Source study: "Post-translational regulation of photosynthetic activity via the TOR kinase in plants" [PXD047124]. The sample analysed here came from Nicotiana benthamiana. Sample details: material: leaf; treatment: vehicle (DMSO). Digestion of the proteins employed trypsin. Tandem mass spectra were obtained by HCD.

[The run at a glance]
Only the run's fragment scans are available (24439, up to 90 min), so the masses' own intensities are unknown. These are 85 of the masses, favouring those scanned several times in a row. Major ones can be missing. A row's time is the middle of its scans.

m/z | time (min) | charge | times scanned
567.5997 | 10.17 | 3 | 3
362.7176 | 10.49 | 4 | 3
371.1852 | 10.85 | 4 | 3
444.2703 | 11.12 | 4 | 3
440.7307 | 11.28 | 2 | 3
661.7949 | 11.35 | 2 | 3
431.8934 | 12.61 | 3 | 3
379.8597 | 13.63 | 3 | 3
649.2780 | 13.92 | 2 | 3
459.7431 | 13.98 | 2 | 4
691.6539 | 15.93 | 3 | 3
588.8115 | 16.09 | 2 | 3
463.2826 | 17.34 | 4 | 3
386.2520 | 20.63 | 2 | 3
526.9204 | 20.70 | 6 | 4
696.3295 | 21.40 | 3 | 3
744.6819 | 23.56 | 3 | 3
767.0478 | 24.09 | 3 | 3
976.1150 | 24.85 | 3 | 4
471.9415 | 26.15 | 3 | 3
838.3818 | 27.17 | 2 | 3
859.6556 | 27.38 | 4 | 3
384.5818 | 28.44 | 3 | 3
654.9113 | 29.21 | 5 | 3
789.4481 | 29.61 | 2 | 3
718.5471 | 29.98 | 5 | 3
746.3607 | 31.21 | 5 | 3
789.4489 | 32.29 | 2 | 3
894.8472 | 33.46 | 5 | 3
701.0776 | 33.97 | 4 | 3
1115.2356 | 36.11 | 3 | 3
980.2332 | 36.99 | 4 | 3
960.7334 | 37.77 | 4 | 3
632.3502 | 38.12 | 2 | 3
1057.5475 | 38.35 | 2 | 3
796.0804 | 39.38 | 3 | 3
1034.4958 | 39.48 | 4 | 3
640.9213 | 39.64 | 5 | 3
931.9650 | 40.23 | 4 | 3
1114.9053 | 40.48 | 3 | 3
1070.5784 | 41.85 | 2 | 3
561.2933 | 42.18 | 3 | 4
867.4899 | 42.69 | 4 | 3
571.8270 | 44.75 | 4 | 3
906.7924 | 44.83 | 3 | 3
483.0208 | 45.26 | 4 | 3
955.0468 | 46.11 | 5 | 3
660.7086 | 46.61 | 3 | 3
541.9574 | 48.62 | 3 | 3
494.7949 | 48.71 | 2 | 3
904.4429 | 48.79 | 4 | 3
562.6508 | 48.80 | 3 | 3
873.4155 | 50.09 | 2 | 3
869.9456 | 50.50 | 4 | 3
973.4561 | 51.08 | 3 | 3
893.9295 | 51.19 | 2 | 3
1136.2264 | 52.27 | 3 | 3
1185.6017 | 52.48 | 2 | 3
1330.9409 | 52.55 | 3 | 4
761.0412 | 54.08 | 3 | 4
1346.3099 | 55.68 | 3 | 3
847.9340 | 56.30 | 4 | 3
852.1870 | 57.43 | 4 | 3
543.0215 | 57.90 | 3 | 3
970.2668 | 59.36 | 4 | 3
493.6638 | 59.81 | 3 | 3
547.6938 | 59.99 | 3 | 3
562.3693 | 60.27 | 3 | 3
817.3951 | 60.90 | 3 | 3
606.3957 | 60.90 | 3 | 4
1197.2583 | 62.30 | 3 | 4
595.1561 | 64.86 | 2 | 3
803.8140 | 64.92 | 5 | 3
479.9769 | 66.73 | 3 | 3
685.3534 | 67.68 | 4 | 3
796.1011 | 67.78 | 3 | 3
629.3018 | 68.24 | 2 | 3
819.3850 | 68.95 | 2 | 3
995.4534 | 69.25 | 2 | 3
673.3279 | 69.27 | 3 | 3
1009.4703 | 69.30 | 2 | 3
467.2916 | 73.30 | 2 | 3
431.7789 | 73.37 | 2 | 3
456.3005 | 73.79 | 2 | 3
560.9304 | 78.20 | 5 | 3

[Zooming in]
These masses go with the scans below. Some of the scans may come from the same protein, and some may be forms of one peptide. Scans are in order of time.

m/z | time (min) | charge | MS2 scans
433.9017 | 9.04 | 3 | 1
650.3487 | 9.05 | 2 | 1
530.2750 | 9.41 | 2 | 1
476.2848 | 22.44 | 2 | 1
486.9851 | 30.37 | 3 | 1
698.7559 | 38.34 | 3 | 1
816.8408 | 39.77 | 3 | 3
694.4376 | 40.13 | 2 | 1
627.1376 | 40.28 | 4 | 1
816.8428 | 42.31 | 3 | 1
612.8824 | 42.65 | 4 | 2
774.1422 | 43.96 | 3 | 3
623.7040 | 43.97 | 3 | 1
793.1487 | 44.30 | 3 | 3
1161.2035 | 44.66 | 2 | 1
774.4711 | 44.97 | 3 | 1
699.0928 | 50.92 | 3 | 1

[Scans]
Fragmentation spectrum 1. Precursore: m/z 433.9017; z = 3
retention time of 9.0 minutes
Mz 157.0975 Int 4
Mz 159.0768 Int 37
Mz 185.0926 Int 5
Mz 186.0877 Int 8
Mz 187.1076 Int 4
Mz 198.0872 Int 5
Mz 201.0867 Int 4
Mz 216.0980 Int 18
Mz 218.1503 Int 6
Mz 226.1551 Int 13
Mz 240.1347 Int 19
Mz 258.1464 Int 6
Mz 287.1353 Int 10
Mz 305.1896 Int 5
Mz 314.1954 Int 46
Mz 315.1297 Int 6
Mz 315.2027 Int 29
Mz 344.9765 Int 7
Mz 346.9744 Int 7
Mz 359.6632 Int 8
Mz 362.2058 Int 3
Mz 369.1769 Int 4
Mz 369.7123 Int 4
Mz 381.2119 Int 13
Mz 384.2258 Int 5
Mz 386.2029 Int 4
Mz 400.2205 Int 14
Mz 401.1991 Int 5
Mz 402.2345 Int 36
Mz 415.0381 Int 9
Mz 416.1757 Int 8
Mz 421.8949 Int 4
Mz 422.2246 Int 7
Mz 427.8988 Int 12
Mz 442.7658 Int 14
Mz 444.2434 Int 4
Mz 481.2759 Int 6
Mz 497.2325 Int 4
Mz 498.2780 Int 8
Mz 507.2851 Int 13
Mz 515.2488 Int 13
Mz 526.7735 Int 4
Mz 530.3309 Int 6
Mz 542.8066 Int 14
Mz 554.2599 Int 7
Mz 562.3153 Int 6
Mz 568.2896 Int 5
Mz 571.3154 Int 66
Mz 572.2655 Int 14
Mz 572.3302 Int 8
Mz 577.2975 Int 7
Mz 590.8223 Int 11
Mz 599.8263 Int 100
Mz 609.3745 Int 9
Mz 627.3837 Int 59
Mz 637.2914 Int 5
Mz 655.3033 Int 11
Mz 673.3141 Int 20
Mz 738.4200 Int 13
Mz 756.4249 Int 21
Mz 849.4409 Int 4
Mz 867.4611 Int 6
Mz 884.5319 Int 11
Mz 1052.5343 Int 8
Fragment ions:
218.1503 y2
315.2027 y3
402.2345 y4
530.3309 y5
627.3837 y6
314.1954 y6++
756.4249 y7
442.7658 y8++
507.2851 y9++
542.8066 y10++
362.2058 y10+++
571.3154 y11++
381.2119 y11+++
159.0768 b1
216.0980 b2
287.1353 b3
416.1757 b4
673.3141 b6
577.2975 b11++
384.2258 y4-H2O
609.3745 y6-H2O
305.1896 y6-H2O++
738.4200 y7-H2O
369.7123 y7-H2O++
498.2780 y9-H2O++
562.3153 y11-H2O++
198.0872 b2-H2O
655.3033 b6-H2O
568.2896 b11-H2O++
427.8988 parent-H2O+++
157.0975 internal-SP-CO
185.0926 internal-SP
201.0867 internal-AE
226.1551 internal-PK
240.1347 internal-EK-H2O
258.1464 internal-EK
386.2029 internal-GAEK
481.2759 internal-PKSPA
Possible peptides:
  (+57.02)-TGAEKEPKSPAK (85%)
From: Histone H2A (LOC104218071, A0A1U7VWI1, Nicotiana sylvestris)

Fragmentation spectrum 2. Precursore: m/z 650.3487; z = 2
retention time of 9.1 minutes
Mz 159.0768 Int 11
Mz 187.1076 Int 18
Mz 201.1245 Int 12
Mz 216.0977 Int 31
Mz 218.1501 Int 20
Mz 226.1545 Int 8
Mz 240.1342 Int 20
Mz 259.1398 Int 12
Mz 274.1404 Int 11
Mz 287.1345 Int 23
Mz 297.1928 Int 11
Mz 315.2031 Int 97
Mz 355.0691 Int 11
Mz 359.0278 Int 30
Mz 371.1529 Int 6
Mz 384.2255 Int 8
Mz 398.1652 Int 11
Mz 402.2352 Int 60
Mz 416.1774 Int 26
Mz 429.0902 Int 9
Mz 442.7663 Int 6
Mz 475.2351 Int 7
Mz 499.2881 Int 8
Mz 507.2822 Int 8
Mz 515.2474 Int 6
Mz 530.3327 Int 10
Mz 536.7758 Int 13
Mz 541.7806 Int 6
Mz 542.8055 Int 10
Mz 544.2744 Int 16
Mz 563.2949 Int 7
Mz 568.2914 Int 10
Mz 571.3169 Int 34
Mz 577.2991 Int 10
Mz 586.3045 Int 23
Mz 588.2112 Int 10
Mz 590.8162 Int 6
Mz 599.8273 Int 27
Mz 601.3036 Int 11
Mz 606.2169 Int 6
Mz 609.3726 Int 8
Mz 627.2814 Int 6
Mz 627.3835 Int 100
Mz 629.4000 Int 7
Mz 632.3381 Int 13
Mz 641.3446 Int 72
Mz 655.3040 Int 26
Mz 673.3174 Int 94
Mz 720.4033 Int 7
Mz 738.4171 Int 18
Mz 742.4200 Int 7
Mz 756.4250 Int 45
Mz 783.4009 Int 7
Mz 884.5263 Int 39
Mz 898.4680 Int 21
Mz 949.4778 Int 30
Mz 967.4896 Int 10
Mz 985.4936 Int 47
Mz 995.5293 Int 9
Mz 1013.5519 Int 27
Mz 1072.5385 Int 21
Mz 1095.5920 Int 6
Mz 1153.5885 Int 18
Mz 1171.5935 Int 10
Same neutral mass as scan 1, at another charge and at about the same time. Shared peaks include that scan's y4, y5, y6, y7, y8++, y9++, y10++ and y11++.
Fragment ions:
218.1501 y2
315.2031 y3
402.2352 y4
530.3327 y5
627.3835 y6
756.4250 y7
884.5263 y8
442.7663 y8++
1013.5519 y9
507.2822 y9++
542.8055 y10++
571.3169 y11++
159.0768 b1
216.0977 b2
287.1345 b3
416.1774 b4
544.2744 b5
673.3174 b6
898.4680 b8
985.4936 b9
541.7806 b10++
1153.5885 b11
577.2991 b11++
201.1245 y2-NH3
297.1928 y3-H2O
384.2255 y4-H2O
609.3726 y6-H2O
738.4171 y7-H2O
398.1652 b4-H2O
655.3040 b6-H2O
967.4896 b9-H2O
568.2914 b11-H2O++
259.1398 a3
641.3446 parent-H2O++
226.1545 internal-PK
Possible peptides:
  (+57.02)-TGAEKEPKSPAK (85%)
From: Histone H2A (LOC104218071, A0A1U7VWI1, Nicotiana sylvestris)

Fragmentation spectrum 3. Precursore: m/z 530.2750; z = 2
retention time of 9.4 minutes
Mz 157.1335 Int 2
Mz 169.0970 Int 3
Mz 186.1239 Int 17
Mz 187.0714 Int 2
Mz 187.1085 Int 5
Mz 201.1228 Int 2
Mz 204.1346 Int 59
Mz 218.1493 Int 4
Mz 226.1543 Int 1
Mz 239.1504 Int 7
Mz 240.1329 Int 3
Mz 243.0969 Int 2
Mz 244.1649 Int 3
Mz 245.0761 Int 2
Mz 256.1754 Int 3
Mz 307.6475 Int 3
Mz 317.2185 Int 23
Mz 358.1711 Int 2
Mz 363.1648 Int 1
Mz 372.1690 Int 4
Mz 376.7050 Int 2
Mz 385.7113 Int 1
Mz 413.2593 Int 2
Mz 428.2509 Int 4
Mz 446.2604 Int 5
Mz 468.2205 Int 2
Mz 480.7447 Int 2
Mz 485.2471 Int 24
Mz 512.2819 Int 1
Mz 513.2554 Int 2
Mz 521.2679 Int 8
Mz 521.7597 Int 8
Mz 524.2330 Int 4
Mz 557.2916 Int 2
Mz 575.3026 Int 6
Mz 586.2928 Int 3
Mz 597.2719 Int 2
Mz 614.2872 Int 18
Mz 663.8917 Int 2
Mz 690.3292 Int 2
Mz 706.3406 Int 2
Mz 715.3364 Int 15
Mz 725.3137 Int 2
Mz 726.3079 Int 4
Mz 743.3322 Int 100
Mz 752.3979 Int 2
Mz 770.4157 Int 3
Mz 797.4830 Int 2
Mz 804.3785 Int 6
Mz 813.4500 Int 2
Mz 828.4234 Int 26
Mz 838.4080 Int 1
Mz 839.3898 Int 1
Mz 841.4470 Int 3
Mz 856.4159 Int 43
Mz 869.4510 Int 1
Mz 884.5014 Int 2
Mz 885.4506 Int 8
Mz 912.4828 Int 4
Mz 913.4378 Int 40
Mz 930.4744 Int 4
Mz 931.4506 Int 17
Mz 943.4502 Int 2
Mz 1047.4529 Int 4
Fragment ions:
204.1346 y2
317.2185 y3
446.2604 y4
575.3026 y5
690.3292 y6
804.3785 y7
480.7447 y8++
256.1754 b2
485.2471 b4
614.2872 b5
307.6475 b5++
743.3322 b6
372.1690 b6++
856.4159 b7
913.4378 b8
186.1239 y2-H2O
187.1085 y2-NH3
428.2509 y4-H2O
557.2916 y5-H2O
943.4502 y8-NH3
239.1504 b2-NH3
468.2205 b4-NH3
725.3137 b6-H2O
726.3079 b6-NH3
363.1648 b6-H2O++
838.4080 b7-H2O
839.3898 b7-NH3
586.2928 a5
715.3364 a6
828.4234 a7
521.2679 parent-H2O++
521.7597 parent-NH3++
245.0761 internal-DE
Possible peptides:
  VRNDEELGK (99%)
From: Histone H2A (LOC104218071, A0A1U7VWI1, Nicotiana sylvestris)

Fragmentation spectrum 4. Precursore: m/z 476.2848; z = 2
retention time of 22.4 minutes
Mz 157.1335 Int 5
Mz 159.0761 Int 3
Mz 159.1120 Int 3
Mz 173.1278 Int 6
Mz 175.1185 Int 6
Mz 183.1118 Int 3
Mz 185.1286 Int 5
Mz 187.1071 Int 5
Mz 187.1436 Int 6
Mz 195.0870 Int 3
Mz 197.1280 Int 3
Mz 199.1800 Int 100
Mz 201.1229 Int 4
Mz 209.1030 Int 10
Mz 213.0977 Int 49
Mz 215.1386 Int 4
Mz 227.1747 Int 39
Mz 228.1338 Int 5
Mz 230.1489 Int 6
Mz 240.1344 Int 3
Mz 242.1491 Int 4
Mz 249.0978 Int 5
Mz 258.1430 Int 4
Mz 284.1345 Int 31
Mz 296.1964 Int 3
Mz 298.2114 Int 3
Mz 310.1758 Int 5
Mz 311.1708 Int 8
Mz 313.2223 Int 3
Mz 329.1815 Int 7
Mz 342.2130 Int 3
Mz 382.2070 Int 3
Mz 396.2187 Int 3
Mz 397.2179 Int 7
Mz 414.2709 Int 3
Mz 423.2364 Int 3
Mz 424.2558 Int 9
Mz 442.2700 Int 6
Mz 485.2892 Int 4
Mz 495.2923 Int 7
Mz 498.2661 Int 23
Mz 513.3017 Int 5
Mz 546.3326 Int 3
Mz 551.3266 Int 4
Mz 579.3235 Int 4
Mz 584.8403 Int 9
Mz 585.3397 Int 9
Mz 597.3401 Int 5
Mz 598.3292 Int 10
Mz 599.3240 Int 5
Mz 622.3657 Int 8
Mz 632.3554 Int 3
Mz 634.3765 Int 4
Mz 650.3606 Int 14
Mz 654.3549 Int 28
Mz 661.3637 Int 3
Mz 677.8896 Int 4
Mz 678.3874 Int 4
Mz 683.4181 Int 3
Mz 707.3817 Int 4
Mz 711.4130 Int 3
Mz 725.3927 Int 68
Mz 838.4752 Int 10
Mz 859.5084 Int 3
Fragment ions:
213.0977 y2
284.1345 y3
397.2179 y4
498.2661 y5
654.3549 y7
725.3927 y8
838.4752 y9
227.1747 b2
298.2114 b3
195.0870 y2-H2O
579.3235 y6-H2O
707.3817 y8-H2O
199.1800 a2
157.1335 internal-LA-CO
173.1278 internal-VT-CO
183.1118 internal-VT-H2O
185.1286 internal-LA
187.1436 internal-TI-CO
197.1280 internal-TI-H2O
201.1229 internal-VT
209.1030 internal-AH
215.1386 internal-TI
228.1338 internal-AGV
240.1344 internal-GVT-H2O
242.1491 internal-LAG
258.1430 internal-GVT
329.1815 internal-AGVT
423.2364 internal-TIAH
Possible peptides:
  LLAGVTIAHG (99%)
From: Histone H2A (LOC104218071, A0A1U7VWI1, Nicotiana sylvestris)

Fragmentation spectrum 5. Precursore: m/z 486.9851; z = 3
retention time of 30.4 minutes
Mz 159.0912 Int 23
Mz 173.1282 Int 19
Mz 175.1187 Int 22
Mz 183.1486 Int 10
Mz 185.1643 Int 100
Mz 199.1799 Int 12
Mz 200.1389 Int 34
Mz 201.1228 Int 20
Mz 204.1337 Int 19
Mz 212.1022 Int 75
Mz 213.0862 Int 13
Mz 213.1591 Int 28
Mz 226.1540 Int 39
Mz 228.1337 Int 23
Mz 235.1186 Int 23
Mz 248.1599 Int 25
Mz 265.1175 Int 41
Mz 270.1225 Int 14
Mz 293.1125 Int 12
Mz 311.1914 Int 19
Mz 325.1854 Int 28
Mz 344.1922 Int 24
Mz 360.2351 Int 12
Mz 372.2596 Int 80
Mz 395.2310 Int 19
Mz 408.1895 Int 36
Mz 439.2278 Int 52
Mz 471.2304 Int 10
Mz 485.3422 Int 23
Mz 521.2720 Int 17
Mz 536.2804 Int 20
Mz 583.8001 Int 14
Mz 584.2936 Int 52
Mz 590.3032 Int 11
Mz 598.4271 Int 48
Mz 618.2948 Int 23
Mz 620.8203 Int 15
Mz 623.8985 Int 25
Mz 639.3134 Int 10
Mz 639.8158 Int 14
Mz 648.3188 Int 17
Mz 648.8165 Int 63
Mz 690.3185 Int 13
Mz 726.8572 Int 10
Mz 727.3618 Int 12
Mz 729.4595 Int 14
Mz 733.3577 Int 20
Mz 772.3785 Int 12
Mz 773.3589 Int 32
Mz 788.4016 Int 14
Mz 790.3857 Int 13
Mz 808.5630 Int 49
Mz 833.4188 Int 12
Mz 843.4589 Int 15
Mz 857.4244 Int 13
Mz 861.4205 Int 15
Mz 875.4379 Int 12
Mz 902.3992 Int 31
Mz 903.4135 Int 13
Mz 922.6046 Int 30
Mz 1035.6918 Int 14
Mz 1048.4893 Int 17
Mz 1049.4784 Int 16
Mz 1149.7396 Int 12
Fragment ions:
372.2596 y3
485.3422 y4
598.4271 y5
808.5630 y7
922.6046 y8
1035.6918 y9
1149.7396 y10
623.8985 y11++
213.1591 b2
185.1643 a2
325.1854 internal-LPN
439.2278 internal-PNIN
536.2804 internal-PNINP
Possible peptides:
  VLPNINPILLPKK (99%)
From: Histone H2A (LOC104218071, A0A1U7VWI1, Nicotiana sylvestris)

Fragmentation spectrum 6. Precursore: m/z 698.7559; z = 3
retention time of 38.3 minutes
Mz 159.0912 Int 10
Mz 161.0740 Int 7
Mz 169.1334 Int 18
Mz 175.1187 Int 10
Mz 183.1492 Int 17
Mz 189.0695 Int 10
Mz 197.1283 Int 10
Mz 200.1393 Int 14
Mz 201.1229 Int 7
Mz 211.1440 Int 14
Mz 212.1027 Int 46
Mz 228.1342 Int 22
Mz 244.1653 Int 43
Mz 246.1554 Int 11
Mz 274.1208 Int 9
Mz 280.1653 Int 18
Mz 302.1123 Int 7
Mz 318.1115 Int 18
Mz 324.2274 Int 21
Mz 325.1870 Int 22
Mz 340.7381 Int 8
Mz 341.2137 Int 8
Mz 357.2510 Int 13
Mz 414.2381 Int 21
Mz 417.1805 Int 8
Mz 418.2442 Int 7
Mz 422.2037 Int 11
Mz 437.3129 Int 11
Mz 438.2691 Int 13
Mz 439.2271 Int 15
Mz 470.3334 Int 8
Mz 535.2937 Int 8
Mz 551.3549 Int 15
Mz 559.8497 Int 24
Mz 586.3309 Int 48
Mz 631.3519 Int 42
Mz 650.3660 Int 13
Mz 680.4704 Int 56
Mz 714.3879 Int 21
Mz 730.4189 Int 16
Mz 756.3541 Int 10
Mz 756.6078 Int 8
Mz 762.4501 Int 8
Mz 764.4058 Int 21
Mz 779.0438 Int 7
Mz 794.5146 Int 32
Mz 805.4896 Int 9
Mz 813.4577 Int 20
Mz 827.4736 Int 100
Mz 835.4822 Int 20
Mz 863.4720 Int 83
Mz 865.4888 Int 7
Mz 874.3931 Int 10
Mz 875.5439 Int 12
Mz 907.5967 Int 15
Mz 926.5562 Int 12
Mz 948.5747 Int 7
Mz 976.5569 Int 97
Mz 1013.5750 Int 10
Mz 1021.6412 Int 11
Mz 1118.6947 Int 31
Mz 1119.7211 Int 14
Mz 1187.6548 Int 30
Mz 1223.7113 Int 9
Fragment ions:
244.1653 y2
357.2510 y3
470.3334 y4
680.4704 y6
340.7381 y6++
794.5146 y7
907.5967 y8
1021.6412 y9
1118.6947 y10
559.8497 y10++
228.1342 b3
650.3660 b7
764.4058 b9
863.4720 b10
976.5569 b11
1187.6548 b13
200.1393 a3
835.4822 a10
183.1492 internal-LP-CO
201.1229 internal-VT
211.1440 internal-LP
212.1027 internal-PN
324.2274 internal-PIL
325.1870 internal-LPN
437.3129 internal-PILL
438.2691 internal-LPNI
439.2271 internal-PNIN
Possible peptides:
  AGVTIAHGGVLPNINPILLPK (99%)
From: Histone H2A (LOC104218071, A0A1U7VWI1, Nicotiana sylvestris)

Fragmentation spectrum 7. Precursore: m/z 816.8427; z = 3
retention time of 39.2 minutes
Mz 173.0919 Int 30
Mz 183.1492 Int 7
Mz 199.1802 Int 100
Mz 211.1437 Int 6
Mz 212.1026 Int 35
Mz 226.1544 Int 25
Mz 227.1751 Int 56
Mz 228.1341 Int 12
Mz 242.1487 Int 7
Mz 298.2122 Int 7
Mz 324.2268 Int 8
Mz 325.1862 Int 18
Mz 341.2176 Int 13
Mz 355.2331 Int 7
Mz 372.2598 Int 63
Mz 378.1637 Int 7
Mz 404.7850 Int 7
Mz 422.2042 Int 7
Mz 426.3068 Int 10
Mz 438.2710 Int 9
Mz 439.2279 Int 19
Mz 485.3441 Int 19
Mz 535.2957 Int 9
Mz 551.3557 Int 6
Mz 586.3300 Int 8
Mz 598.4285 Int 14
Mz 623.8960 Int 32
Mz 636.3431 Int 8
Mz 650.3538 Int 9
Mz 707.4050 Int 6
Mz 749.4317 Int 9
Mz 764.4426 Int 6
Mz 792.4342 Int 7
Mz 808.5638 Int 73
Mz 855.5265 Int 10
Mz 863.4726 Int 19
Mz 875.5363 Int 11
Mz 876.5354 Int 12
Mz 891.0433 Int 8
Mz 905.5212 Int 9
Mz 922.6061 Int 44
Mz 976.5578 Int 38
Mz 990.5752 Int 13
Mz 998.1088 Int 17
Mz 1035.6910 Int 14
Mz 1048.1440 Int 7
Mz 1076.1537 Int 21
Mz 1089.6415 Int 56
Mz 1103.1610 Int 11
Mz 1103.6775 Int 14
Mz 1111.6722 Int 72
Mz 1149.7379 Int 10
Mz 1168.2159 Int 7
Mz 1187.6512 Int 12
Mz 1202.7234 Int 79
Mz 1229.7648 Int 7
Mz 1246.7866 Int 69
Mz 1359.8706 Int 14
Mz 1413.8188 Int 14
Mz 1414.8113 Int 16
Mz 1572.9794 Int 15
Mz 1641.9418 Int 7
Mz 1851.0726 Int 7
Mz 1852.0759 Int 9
Against scan 5, the neutral mass is about 989.57 Da heavier. The peaks in common include that scan's y3, y4, y5, y7, y8, y9, y10 and y11++. Shifted by that mass: scan 5's b2 to 1202.7234 (b13 here).
Fragment ions:
372.2598 y3
485.3441 y4
598.4285 y5
808.5638 y7
404.7850 y7++
922.6061 y8
1035.6910 y9
1149.7379 y10
1246.7866 y11
623.8960 y11++
1359.8706 y12
1572.9794 y15
855.5265 y16++
891.0433 y17++
998.1088 y19++
1076.1537 y21++
1111.6722 y22++
1168.2159 y23++
227.1751 b2
298.2122 b3
355.2331 b4
876.5354 b9
990.5752 b11
1089.6415 b12
1202.7234 b13
1413.8188 b15
1851.0726 b19
1229.7648 y11-NH3
1103.1610 y22-NH3++
199.1802 a2
183.1492 internal-LP-CO
211.1437 internal-LP
212.1026 internal-PN
226.1544 internal-PK
228.1341 internal-NI
242.1487 internal-LAG
324.2268 internal-PIL
325.1862 internal-LPN
341.2176 internal-LAGV
438.2710 internal-LPNI
439.2279 internal-PNIN
1414.8113 b15 13C
1852.0759 b19 13C
Possible peptides:
  LLAGVTIAHGGVLPNINPILLPKK (99%)
From: Histone H2A (LOC104218071, A0A1U7VWI1, Nicotiana sylvestris)

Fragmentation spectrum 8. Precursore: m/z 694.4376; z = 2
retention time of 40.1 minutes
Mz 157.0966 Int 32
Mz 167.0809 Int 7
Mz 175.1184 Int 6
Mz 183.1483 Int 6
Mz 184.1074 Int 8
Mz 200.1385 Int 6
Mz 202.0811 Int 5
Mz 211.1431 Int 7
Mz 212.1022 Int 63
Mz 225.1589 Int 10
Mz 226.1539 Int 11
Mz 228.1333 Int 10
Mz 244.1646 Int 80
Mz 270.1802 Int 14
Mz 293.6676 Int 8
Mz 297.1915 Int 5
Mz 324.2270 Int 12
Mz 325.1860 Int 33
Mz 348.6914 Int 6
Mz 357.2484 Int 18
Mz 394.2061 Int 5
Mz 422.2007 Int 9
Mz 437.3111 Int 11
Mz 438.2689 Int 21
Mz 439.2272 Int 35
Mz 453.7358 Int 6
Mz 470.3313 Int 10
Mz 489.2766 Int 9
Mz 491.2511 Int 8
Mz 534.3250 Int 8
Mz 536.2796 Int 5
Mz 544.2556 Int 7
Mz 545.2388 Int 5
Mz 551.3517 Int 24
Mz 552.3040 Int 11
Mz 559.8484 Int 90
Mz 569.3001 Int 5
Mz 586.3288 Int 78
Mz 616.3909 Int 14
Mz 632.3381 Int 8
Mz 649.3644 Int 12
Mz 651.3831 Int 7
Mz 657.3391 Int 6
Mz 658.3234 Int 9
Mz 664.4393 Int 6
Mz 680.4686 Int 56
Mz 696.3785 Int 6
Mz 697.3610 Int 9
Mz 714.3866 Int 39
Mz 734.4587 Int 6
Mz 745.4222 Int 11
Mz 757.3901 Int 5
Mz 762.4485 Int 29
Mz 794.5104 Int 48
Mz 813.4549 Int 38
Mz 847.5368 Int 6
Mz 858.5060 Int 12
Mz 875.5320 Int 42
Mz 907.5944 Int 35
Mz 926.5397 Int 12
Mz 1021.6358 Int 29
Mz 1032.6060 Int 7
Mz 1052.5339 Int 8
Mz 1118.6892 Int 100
Compared with scan 6, the neutral mass is about 706.39 Da lighter. Shared peaks include scan 6's y3, y4, y6, y7, y8, y9, y10 and y10++.
Fragment ions:
244.1646 y2
357.2484 y3
470.3313 y4
680.4686 y6
794.5104 y7
907.5944 y8
1021.6358 y9
1118.6892 y10
559.8484 y10++
616.3909 y11++
157.0966 b2
270.1802 b3
226.1539 y2-H2O
183.1483 internal-LP-CO
184.1074 internal-PN-CO
200.1385 internal-NI-CO
211.1431 internal-LP
212.1022 internal-PN
228.1333 internal-NI
324.2270 internal-PIL
325.1860 internal-LPN
437.3111 internal-PILL
438.2689 internal-LPNI
439.2272 internal-PNIN
536.2796 internal-PNINP
649.3644 internal-PNINPI
Possible peptides:
  GVLPNINPILLPK (99%)
From: Histone H2A (LOC104218071, A0A1U7VWI1, Nicotiana sylvestris)

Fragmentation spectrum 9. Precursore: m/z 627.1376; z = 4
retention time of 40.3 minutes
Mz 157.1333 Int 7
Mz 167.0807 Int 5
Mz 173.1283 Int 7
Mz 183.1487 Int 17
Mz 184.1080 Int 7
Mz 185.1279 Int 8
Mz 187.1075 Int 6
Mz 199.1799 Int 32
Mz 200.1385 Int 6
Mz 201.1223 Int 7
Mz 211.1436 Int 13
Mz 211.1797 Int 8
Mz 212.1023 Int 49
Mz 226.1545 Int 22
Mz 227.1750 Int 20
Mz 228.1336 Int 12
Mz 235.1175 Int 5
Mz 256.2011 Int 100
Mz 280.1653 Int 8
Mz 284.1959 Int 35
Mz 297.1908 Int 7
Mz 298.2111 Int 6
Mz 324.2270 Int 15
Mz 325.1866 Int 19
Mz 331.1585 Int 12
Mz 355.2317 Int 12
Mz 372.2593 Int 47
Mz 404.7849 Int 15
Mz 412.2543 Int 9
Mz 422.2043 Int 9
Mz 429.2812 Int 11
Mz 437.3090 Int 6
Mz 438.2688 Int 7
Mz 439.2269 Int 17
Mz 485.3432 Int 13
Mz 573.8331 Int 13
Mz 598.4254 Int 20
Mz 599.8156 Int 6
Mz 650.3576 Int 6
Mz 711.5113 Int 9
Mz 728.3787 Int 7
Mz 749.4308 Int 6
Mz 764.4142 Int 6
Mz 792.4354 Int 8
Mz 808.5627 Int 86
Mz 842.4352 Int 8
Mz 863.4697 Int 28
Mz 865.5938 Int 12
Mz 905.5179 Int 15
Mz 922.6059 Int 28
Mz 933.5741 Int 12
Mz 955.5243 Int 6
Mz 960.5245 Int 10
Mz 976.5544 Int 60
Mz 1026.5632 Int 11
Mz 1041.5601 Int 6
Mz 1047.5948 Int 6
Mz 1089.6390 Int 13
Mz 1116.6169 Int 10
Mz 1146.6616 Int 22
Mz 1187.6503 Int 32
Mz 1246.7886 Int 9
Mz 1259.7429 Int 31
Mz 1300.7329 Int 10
Compared with scan 7, this peptide measures about 57.02 Da heavier. The peaks in common include that scan's y3, y4, y5, y7, y7++, y8 and y11. Shifted by that mass: scan 7's b2 to 284.1959, b3 to 355.2317, b4 to 412.2543, b11 to 1047.5948, b12 to 1146.6616.
Fragment ions:
372.2593 y3
485.3432 y4
598.4254 y5
711.5113 y6
808.5627 y7
404.7849 y7++
922.6059 y8
1246.7886 y11
284.1959 b2
355.2317 b3
412.2543 b4
1047.5948 b11
1146.6616 b12
573.8331 b12++
1259.7429 b13
256.2011 a2
157.1333 internal-LA-CO
173.1283 internal-VT-CO
183.1487 internal-LP-CO
184.1080 internal-PN-CO
185.1279 internal-LA
199.1799 internal-IL-CO
200.1385 internal-NI-CO
201.1223 internal-VT
211.1436 internal-LP
212.1023 internal-PN
226.1545 internal-PK
227.1750 internal-IL
228.1336 internal-NI
324.2270 internal-PIL
325.1866 internal-LPN
437.3090 internal-PILL
438.2688 internal-LPNI
439.2269 internal-PNIN
Possible peptides:
  (+57.02)-LLAGVTIAHGGVLPNINPILLPKK (55%)
  LLAGVTIAH(+57.02)GGVLPNINPILLPKK (10%)
From: Histone H2A (LOC104218071, A0A1U7VWI1, Nicotiana sylvestris), if the peptide is right

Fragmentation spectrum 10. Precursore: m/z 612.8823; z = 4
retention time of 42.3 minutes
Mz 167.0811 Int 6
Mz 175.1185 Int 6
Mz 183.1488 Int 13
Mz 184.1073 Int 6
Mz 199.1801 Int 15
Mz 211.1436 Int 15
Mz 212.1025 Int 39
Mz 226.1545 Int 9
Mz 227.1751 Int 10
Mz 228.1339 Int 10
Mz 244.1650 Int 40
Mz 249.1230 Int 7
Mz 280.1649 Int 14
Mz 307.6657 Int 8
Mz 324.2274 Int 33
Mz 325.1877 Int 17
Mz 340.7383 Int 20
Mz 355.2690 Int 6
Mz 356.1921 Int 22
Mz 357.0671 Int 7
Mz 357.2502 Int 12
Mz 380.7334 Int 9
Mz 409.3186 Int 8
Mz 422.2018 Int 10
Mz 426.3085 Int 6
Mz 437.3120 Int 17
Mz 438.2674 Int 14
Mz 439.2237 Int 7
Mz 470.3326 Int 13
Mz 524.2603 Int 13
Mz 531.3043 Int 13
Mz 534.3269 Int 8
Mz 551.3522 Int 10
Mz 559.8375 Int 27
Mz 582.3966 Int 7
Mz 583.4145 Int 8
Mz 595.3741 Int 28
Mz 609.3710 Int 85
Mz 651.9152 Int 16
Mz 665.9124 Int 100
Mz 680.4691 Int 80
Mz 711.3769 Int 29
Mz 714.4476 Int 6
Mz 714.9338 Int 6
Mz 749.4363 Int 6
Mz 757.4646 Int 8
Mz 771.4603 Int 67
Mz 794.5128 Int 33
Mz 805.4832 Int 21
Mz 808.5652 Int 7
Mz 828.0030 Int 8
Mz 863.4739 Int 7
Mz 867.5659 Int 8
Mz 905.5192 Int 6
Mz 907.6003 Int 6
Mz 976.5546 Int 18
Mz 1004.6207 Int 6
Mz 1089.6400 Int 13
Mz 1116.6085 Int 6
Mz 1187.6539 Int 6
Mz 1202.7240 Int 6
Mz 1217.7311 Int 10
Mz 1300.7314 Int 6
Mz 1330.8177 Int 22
Compared with scan 6, this peptide measures about 354.25 Da heavier. The peaks in common include that scan's y2, y3, y4, y6, y6++, y7 and y8. Moved by the same mass: scan 6's b3 to 582.3966 (b6 here), b7 to 1004.6207 (b10 here), b10 to 1217.7311 (b13 here), b11 to 1330.8177 (b14 here).
Fragment ions:
244.1650 y2
357.2502 y3
470.3326 y4
583.4145 y5
680.4691 y6
340.7383 y6++
794.5128 y7
907.6003 y8
355.2690 b3
426.3085 b4
582.3966 b6
867.5659 b9
1004.6207 b10
559.8375 b12++
1217.7311 b13
609.3710 b13++
1330.8177 b14
665.9124 b14++
771.4603 b16++
828.0030 b17++
226.1545 y2-H2O
183.1488 internal-LP-CO
184.1073 internal-PN-CO
199.1801 internal-LL-CO
211.1436 internal-LP
212.1025 internal-PN
227.1751 internal-LL
228.1339 internal-NI
324.2274 internal-PIL
325.1877 internal-LPN
437.3120 internal-PILL
438.2674 internal-LPNI
Possible peptides:
  KLLAGVTIAHGGVLPNINPILLPK (99%)
From: Histone H2A (LOC104218071, A0A1U7VWI1, Nicotiana sylvestris)

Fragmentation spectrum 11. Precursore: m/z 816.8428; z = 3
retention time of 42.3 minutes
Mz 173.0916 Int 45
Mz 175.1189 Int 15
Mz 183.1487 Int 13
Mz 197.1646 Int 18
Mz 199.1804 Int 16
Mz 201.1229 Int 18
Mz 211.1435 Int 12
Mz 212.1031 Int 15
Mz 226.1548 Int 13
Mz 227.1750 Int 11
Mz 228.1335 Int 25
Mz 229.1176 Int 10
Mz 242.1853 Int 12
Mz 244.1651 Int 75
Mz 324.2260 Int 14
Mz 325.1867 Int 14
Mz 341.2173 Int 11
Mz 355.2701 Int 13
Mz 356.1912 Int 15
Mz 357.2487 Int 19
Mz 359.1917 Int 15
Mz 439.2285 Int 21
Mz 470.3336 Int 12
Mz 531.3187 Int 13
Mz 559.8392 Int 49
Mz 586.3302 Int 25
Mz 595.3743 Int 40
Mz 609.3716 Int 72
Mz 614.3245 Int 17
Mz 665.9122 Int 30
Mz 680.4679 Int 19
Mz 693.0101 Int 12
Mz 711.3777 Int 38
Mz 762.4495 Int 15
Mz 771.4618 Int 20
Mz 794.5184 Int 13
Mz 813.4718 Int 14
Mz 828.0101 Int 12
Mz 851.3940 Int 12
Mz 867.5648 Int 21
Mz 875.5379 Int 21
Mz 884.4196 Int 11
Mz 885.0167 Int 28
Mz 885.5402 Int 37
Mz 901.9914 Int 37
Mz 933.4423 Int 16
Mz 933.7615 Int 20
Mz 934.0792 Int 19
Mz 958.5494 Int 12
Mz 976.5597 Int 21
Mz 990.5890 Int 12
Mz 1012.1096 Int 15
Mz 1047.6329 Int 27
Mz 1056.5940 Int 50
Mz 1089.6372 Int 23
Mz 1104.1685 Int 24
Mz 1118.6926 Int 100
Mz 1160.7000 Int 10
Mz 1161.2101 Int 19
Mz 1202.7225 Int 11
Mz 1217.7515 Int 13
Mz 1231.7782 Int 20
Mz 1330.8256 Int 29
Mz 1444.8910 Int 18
Same neutral mass as scan 10, at another charge and at about the same time. The peaks in common include that scan's b14++, b16++, b17++, y2, y3, y4, y6 and y7.
Fragment ions:
244.1651 y2
357.2487 y3
470.3336 y4
680.4679 y6
794.5184 y7
1118.6926 y10
1231.7782 y11
1444.8910 y14
934.0792 y18++
1012.1096 y20++
1047.6329 y21++
1104.1685 y22++
1160.7000 y23++
242.1853 b2
355.2701 b3
867.5648 b9
531.3187 b11++
559.8392 b12++
1217.7515 b13
609.3716 b13++
1330.8256 b14
665.9122 b14++
771.4618 b16++
828.0101 b17++
885.0167 b18++
226.1548 y2-H2O
762.4495 b16-H2O++
183.1487 internal-LP-CO
199.1804 internal-LL-CO
201.1229 internal-VT
211.1435 internal-LP
212.1031 internal-PN
227.1750 internal-LL
228.1335 internal-NI
324.2260 internal-PIL
325.1867 internal-LPN
341.2173 internal-LAGV
439.2285 internal-PNIN
1161.2101 y23++ 13C
Possible peptides:
  KLLAGVTIAHGGVLPNINPILLPK (99%)
From: Histone H2A (LOC104218071, A0A1U7VWI1, Nicotiana sylvestris)

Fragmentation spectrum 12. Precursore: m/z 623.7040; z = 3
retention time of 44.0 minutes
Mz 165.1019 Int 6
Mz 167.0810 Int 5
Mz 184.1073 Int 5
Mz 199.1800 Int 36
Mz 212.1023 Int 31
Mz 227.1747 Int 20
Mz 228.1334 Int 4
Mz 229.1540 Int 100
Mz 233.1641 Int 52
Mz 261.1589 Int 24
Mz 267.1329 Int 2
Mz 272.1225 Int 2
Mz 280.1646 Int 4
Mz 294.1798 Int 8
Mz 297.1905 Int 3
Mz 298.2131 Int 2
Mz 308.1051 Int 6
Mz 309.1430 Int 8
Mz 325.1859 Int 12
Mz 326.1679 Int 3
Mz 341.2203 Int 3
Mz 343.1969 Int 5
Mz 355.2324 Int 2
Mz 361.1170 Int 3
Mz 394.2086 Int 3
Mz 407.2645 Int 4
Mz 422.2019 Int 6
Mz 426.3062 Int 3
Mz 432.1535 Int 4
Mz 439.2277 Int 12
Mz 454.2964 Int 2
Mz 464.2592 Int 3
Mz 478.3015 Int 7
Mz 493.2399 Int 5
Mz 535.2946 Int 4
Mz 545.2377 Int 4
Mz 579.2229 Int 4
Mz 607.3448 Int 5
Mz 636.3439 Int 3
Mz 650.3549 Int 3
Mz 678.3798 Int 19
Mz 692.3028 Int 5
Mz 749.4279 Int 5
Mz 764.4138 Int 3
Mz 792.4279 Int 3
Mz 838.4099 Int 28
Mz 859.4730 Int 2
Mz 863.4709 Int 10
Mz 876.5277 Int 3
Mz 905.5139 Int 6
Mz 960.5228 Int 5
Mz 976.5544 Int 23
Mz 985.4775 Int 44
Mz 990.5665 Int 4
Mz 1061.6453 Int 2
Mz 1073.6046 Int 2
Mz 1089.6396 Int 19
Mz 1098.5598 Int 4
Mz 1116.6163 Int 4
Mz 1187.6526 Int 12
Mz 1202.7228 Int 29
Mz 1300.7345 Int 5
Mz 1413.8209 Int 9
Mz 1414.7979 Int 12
Compared with scan 7, this peptide measures about 579.42 Da lighter. Recurring here: that scan's b2, b3, b4, b9, b11, b12, b13 and b15. Moved by the same mass: that scan's y7 to 229.1540 (y2 here), y8 to 343.1969 (y3 here).
Fragment ions:
229.1540 y2
343.1969 y3
227.1747 b2
298.2131 b3
355.2324 b4
454.2964 b5
876.5277 b9
990.5665 b11
1089.6396 b12
1202.7228 b13
1413.8209 b15
325.1859 y3-H2O
326.1679 y3-NH3
650.3549 y6-NH3
749.4279 y15-NH3++
199.1800 a2
426.3062 a5
1061.6453 a12
228.1334 internal-AGV
341.2203 internal-LAGV
439.2277 internal-PNIN
Possible peptides:
  LLAGVTIAHGGVLPNINPI (99%)
From: Histone H2A (LOC104218071, A0A1U7VWI1, Nicotiana sylvestris)

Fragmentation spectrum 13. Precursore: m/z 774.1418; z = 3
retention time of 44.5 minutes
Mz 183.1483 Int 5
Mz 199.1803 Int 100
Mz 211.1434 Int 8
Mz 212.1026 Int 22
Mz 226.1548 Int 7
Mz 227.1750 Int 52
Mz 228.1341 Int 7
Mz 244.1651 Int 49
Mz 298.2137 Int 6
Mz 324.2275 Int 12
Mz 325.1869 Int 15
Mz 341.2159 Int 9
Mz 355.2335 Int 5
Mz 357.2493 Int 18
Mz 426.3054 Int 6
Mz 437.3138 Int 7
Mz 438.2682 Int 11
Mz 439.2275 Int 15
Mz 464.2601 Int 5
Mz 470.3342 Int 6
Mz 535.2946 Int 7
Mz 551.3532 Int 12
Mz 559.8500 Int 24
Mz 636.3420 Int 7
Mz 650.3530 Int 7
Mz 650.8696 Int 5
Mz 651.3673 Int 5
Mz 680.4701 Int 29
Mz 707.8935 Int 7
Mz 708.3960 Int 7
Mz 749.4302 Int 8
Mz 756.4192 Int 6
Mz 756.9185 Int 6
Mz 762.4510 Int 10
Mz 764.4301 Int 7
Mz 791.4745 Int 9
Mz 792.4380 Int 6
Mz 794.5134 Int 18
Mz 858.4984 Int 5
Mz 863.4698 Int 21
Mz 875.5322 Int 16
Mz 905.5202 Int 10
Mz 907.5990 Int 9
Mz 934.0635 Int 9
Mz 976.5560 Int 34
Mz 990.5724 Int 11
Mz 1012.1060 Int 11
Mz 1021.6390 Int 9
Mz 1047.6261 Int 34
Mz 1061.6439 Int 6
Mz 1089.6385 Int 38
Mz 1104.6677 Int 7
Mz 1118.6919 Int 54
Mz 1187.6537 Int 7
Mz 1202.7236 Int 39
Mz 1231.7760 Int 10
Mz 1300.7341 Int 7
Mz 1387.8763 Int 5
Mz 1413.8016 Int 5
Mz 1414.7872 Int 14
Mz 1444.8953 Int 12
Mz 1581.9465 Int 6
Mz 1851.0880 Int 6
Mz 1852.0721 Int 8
Relative to scan 10, this peptide measures about 128.10 Da lighter. Recurring here: that scan's y2, y3, y4, y6, y7 and y8. Shifted by that mass: scan 10's b3 to 227.1750 (b2 here), b4 to 298.2137 (b3 here), b13 to 1089.6385 (b12 here), b14 to 1202.7236 (b13 here).
Fragment ions:
244.1651 y2
357.2493 y3
470.3342 y4
680.4701 y6
794.5134 y7
907.5990 y8
1021.6390 y9
1118.6919 y10
559.8500 y10++
1231.7760 y11
1387.8763 y13
1444.8953 y14
1581.9465 y15
791.4745 y15++
934.0635 y18++
1012.1060 y20++
1047.6261 y21++
227.1750 b2
298.2137 b3
355.2335 b4
990.5724 b11
1089.6385 b12
1202.7236 b13
1851.0880 b19
226.1548 y2-H2O
199.1803 a2
1061.6439 a12
183.1483 internal-LP-CO
211.1434 internal-LP
212.1026 internal-PN
228.1341 internal-NI
324.2275 internal-PIL
325.1869 internal-LPN
341.2159 internal-LAGV
437.3138 internal-PILL
438.2682 internal-LPNI
439.2275 internal-PNIN
Possible peptides:
  LLAGVTIAHGGVLPNINPILLPK (99%)
From: Histone H2A (LOC104218071, A0A1U7VWI1, Nicotiana sylvestris)

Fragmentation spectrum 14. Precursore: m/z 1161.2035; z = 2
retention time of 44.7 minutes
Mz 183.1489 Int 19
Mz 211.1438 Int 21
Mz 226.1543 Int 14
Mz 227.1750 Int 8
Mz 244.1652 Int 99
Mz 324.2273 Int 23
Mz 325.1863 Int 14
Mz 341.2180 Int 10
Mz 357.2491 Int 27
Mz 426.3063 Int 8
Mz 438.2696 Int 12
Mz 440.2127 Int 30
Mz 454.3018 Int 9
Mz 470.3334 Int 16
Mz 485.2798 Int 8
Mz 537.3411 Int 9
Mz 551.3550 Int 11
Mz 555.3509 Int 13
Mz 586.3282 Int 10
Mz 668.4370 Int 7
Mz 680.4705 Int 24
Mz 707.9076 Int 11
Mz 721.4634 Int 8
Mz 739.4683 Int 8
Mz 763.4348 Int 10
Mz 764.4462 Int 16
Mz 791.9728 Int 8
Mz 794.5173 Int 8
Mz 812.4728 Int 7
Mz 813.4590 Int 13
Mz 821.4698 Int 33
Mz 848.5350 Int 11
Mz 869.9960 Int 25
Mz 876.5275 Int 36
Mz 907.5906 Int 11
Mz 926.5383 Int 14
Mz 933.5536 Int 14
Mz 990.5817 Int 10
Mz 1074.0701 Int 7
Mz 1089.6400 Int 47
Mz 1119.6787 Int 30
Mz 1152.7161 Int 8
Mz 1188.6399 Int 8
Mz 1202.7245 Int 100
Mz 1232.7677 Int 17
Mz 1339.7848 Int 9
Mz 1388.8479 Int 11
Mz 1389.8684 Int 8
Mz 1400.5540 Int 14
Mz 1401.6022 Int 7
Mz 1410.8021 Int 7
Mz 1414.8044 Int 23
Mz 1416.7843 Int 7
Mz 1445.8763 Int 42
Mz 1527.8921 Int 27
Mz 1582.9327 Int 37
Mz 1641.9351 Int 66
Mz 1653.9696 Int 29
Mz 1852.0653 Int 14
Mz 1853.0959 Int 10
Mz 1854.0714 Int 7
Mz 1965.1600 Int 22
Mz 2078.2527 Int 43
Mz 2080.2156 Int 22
Against scan 13, the neutral mass is about 0.99 Da heavier. The peaks in common include that scan's b12, b13, y2, y3, y4, y6, y7 and y8. Moved by the same mass: scan 13's b19 to 1852.0653, y10 to 1119.6787, y11 to 1232.7677, y13 to 1388.8479, y14 to 1445.8763.
Fragment ions:
244.1652 y2
357.2491 y3
470.3334 y4
680.4705 y6
794.5173 y7
907.5906 y8
1119.6787 y10
1232.7677 y11
1388.8479 y13
1445.8763 y14
1582.9327 y15
791.9728 y15++
1653.9696 y16
227.1750 b2
454.3018 b5
555.3509 b6
668.4370 b7
739.4683 b8
876.5275 b9
933.5536 b10
990.5817 b11
1089.6400 b12
1202.7245 b13
1414.8044 b15
707.9076 b15++
1527.8921 b16
764.4462 b16++
1641.9351 b17
821.4698 b17++
869.9960 b18++
1852.0653 b19
926.5383 b19++
1965.1600 b20
2078.2527 b21
226.1543 y2-H2O
537.3411 b6-H2O
721.4634 b8-H2O
812.4728 b17-H2O++
426.3063 a5
848.5350 a9
183.1489 internal-LP-CO
211.1438 internal-LP
324.2273 internal-PIL
325.1863 internal-INP
341.2180 internal-LAGV
438.2696 internal-INPI
440.2127 internal-PN(+0.98)IN
Possible peptides:
  LLAGVTIAHGGVLPN(+0.98)INPILLPK (98%)
From: Histone H2A (LOC104218071, A0A1U7VWI1, Nicotiana sylvestris)

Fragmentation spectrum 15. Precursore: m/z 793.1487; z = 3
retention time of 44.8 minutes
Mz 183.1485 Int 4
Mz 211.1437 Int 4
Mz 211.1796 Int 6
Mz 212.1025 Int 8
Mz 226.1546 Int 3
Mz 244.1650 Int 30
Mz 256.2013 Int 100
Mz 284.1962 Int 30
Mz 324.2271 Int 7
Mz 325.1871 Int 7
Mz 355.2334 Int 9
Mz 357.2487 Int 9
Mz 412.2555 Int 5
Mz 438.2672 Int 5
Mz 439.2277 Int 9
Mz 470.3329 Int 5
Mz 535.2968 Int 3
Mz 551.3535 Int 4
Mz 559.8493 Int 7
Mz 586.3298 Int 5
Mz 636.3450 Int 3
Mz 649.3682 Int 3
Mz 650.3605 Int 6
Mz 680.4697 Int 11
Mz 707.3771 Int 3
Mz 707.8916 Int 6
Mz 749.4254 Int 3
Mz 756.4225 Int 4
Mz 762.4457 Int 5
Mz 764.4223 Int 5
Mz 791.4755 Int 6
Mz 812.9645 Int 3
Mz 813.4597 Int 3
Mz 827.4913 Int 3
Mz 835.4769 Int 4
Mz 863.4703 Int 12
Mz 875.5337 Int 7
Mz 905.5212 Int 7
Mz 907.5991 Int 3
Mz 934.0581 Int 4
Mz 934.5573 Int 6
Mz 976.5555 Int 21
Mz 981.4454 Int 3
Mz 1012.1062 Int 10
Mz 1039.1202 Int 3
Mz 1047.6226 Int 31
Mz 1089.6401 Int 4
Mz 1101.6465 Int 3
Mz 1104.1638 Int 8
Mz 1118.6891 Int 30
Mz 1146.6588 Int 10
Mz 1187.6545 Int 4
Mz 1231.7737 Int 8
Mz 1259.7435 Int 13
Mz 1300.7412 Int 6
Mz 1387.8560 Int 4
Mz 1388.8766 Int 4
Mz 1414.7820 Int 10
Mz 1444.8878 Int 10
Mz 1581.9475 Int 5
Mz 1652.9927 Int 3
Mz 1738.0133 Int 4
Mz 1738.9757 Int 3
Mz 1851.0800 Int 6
Against scan 13, the neutral mass is about 57.02 Da heavier. Recurring here: scan 13's y11, y13, y14, y15, y15++, y18++, y20++ and y21++. Moved by the same mass: scan 13's b2 to 284.1962, b3 to 355.2334, b4 to 412.2555, b12 to 1146.6588, b13 to 1259.7435.
Fragment ions:
244.1650 y2
357.2487 y3
470.3329 y4
680.4697 y6
907.5991 y8
1118.6891 y10
559.8493 y10++
1231.7737 y11
1387.8560 y13
1444.8878 y14
1581.9475 y15
791.4755 y15++
1652.9927 y16
934.0581 y18++
1012.1062 y20++
1047.6226 y21++
1104.1638 y22++
284.1962 b2
355.2334 b3
412.2555 b4
1146.6588 b12
1259.7435 b13
226.1546 y2-H2O
256.2013 a2
183.1485 internal-LP-CO
211.1437 internal-LP
212.1025 internal-PN
324.2271 internal-PIL
325.1871 internal-LPN
438.2672 internal-LPNI
439.2277 internal-PNIN
649.3682 internal-PNINPI
934.5573 y18++ 13C
Possible peptides:
  (+57.02)-LLAGVTIAHGGVLPNINPILLPK (80%)
From: Histone H2A (LOC104218071, A0A1U7VWI1, Nicotiana sylvestris), if the peptide is right

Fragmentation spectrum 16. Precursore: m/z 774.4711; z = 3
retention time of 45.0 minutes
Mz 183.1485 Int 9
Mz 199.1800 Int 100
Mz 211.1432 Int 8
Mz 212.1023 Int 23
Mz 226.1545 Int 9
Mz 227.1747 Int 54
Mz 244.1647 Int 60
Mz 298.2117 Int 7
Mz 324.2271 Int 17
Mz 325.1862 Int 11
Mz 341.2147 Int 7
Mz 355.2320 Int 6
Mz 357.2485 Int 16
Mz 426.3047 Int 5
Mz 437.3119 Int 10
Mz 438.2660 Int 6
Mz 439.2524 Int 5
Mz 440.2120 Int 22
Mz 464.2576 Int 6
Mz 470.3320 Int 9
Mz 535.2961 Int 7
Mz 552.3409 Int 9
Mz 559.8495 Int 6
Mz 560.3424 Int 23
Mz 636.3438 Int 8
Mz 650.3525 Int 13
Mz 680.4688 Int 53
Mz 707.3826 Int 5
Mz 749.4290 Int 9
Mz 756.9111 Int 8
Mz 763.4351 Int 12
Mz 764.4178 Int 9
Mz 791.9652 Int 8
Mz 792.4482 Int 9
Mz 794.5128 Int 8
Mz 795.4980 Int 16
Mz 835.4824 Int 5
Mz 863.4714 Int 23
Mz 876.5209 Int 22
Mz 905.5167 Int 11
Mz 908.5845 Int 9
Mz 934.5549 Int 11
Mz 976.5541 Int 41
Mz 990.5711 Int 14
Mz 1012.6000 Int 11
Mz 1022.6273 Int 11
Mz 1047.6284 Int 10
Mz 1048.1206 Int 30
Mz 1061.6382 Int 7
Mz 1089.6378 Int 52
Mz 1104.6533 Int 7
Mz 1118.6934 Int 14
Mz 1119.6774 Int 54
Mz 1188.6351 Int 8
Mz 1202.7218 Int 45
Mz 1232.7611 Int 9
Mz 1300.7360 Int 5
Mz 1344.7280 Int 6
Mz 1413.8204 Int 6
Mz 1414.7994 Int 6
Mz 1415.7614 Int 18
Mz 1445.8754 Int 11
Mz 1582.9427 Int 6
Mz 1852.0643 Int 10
Same neutral mass as scan 14, in a different charge state and at about the same time. A modification may sit on another residue here, which would move the fragments between the two sites. Shared peaks include scan 14's y3, y4, y6, y10, y11, y14, y15 and y15++.
Fragment ions:
244.1647 y2
357.2485 y3
470.3320 y4
680.4688 y6
795.4980 y7
908.5845 y8
1022.6273 y9
1119.6774 y10
560.3424 y10++
1232.7611 y11
1445.8754 y14
1582.9427 y15
791.9652 y15++
934.5549 y18++
1012.6000 y20++
1048.1206 y21++
1104.6533 y22++
227.1747 b2
298.2117 b3
355.2320 b4
876.5209 b9
990.5711 b11
1089.6378 b12
1202.7218 b13
1413.8204 b15
1852.0643 b19
226.1545 y2-H2O
199.1800 a2
1061.6382 a12
183.1485 internal-LP-CO
211.1432 internal-LP
212.1023 internal-PN
324.2271 internal-PIL
325.1862 internal-LPN
341.2147 internal-LAGV
437.3119 internal-PILL
439.2524 internal-IN(+0.98)PI
440.2120 internal-PNIN(+0.98)
650.3525 internal-PNIN(+0.98)PI
Possible peptides:
  LLAGVTIAHGGVLPNIN(+0.98)PILLPK (95%)
From: Histone H2A (LOC104218071, A0A1U7VWI1, Nicotiana sylvestris)

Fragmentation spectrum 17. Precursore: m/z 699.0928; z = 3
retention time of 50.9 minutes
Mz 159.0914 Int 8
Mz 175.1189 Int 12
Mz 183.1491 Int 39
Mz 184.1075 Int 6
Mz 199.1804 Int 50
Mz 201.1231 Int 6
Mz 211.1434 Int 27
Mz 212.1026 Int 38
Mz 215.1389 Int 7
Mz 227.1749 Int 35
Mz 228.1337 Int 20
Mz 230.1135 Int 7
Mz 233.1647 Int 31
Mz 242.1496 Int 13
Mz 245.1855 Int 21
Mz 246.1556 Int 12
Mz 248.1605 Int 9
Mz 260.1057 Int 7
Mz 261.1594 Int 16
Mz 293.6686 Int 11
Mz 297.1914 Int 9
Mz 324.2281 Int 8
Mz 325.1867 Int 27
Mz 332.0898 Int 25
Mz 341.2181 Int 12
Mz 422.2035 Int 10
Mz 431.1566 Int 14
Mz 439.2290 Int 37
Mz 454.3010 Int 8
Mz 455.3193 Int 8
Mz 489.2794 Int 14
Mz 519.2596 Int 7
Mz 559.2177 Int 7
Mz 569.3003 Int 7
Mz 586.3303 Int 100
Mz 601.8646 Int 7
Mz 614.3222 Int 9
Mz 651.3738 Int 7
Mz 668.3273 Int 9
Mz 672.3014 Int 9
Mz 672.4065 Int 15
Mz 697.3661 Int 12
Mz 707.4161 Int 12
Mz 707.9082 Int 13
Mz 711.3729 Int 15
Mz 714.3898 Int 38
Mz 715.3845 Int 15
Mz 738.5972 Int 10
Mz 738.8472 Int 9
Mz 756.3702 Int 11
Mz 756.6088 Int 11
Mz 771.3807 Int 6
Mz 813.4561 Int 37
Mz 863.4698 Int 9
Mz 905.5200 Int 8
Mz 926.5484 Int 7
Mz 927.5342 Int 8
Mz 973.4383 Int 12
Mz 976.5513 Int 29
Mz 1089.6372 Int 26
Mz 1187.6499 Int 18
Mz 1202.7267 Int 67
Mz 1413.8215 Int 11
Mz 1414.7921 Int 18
Relative to scan 13, the neutral mass is about 225.15 Da lighter. Recurring here: scan 13's b2, b12 and b13. Shifted by that mass: scan 13's y4 to 245.1855 (y2 here), y6 to 455.3193 (y4 here).
Fragment ions:
245.1855 y2
455.3193 y4
227.1749 b2
454.3010 b5
1089.6372 b12
1202.7267 b13
601.8646 b13++
1413.8215 b15
707.4161 b15++
199.1804 a2
228.1337 internal-AGV
242.1496 internal-LAG
324.2281 internal-PIL
325.1867 internal-LPN
341.2181 internal-LAGV
439.2290 internal-PNIN
Possible peptides:
  LLAGVTIAHGGVLPNINPILL (90%)
From: Histone H2A (LOC104218071, A0A1U7VWI1, Nicotiana sylvestris)

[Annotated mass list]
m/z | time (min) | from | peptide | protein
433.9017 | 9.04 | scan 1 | (+57.02)-TGAEKEPKSPAK | Histone H2A (A0A1U7VWI1)
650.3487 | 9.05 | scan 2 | (+57.02)-TGAEKEPKSPAK | Histone H2A (A0A1U7VWI1)
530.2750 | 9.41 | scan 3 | VRNDEELGK | Histone H2A (A0A1U7VWI1)
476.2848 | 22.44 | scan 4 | LLAGVTIAHG | Histone H2A (A0A1U7VWI1)
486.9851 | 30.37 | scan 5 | VLPNINPILLPKK | Histone H2A (A0A1U7VWI1)
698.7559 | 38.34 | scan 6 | AGVTIAHGGVLPNINPILLPK | Histone H2A (A0A1U7VWI1)
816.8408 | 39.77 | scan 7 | LLAGVTIAHGGVLPNINPILLPKK | Histone H2A (A0A1U7VWI1)
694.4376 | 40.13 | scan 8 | GVLPNINPILLPK | Histone H2A (A0A1U7VWI1)
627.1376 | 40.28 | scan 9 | (+57.02)-LLAGVTIAHGGVLPNINPILLPKK (uncertain) | Histone H2A (A0A1U7VWI1), if the peptide is right
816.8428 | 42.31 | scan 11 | KLLAGVTIAHGGVLPNINPILLPK | Histone H2A (A0A1U7VWI1)
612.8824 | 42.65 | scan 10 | KLLAGVTIAHGGVLPNINPILLPK | Histone H2A (A0A1U7VWI1)
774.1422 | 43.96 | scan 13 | LLAGVTIAHGGVLPNINPILLPK | Histone H2A (A0A1U7VWI1)
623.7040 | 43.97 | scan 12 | LLAGVTIAHGGVLPNINPI | Histone H2A (A0A1U7VWI1)
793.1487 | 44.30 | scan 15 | (+57.02)-LLAGVTIAHGGVLPNINPILLPK (uncertain) | Histone H2A (A0A1U7VWI1), if the peptide is right
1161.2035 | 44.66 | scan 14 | LLAGVTIAHGGVLPN(+0.98)INPILLPK | Histone H2A (A0A1U7VWI1)
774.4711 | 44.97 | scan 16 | LLAGVTIAHGGVLPNIN(+0.98)PILLPK | Histone H2A (A0A1U7VWI1)
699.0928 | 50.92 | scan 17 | LLAGVTIAHGGVLPNINPILL | Histone H2A (A0A1U7VWI1)

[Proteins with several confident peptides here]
- Scans 1, 2, 3, 4, 5, 6, 7, 8, 10, 11, 12, 13, 14, 16 and 17: 11 peptides of Histone H2A (LOC104218071, A0A1U7VWI1, Nicotiana sylvestris). These scans cover residues 96-140 of its 150 residues. Scans 9 and 15 may belong here too.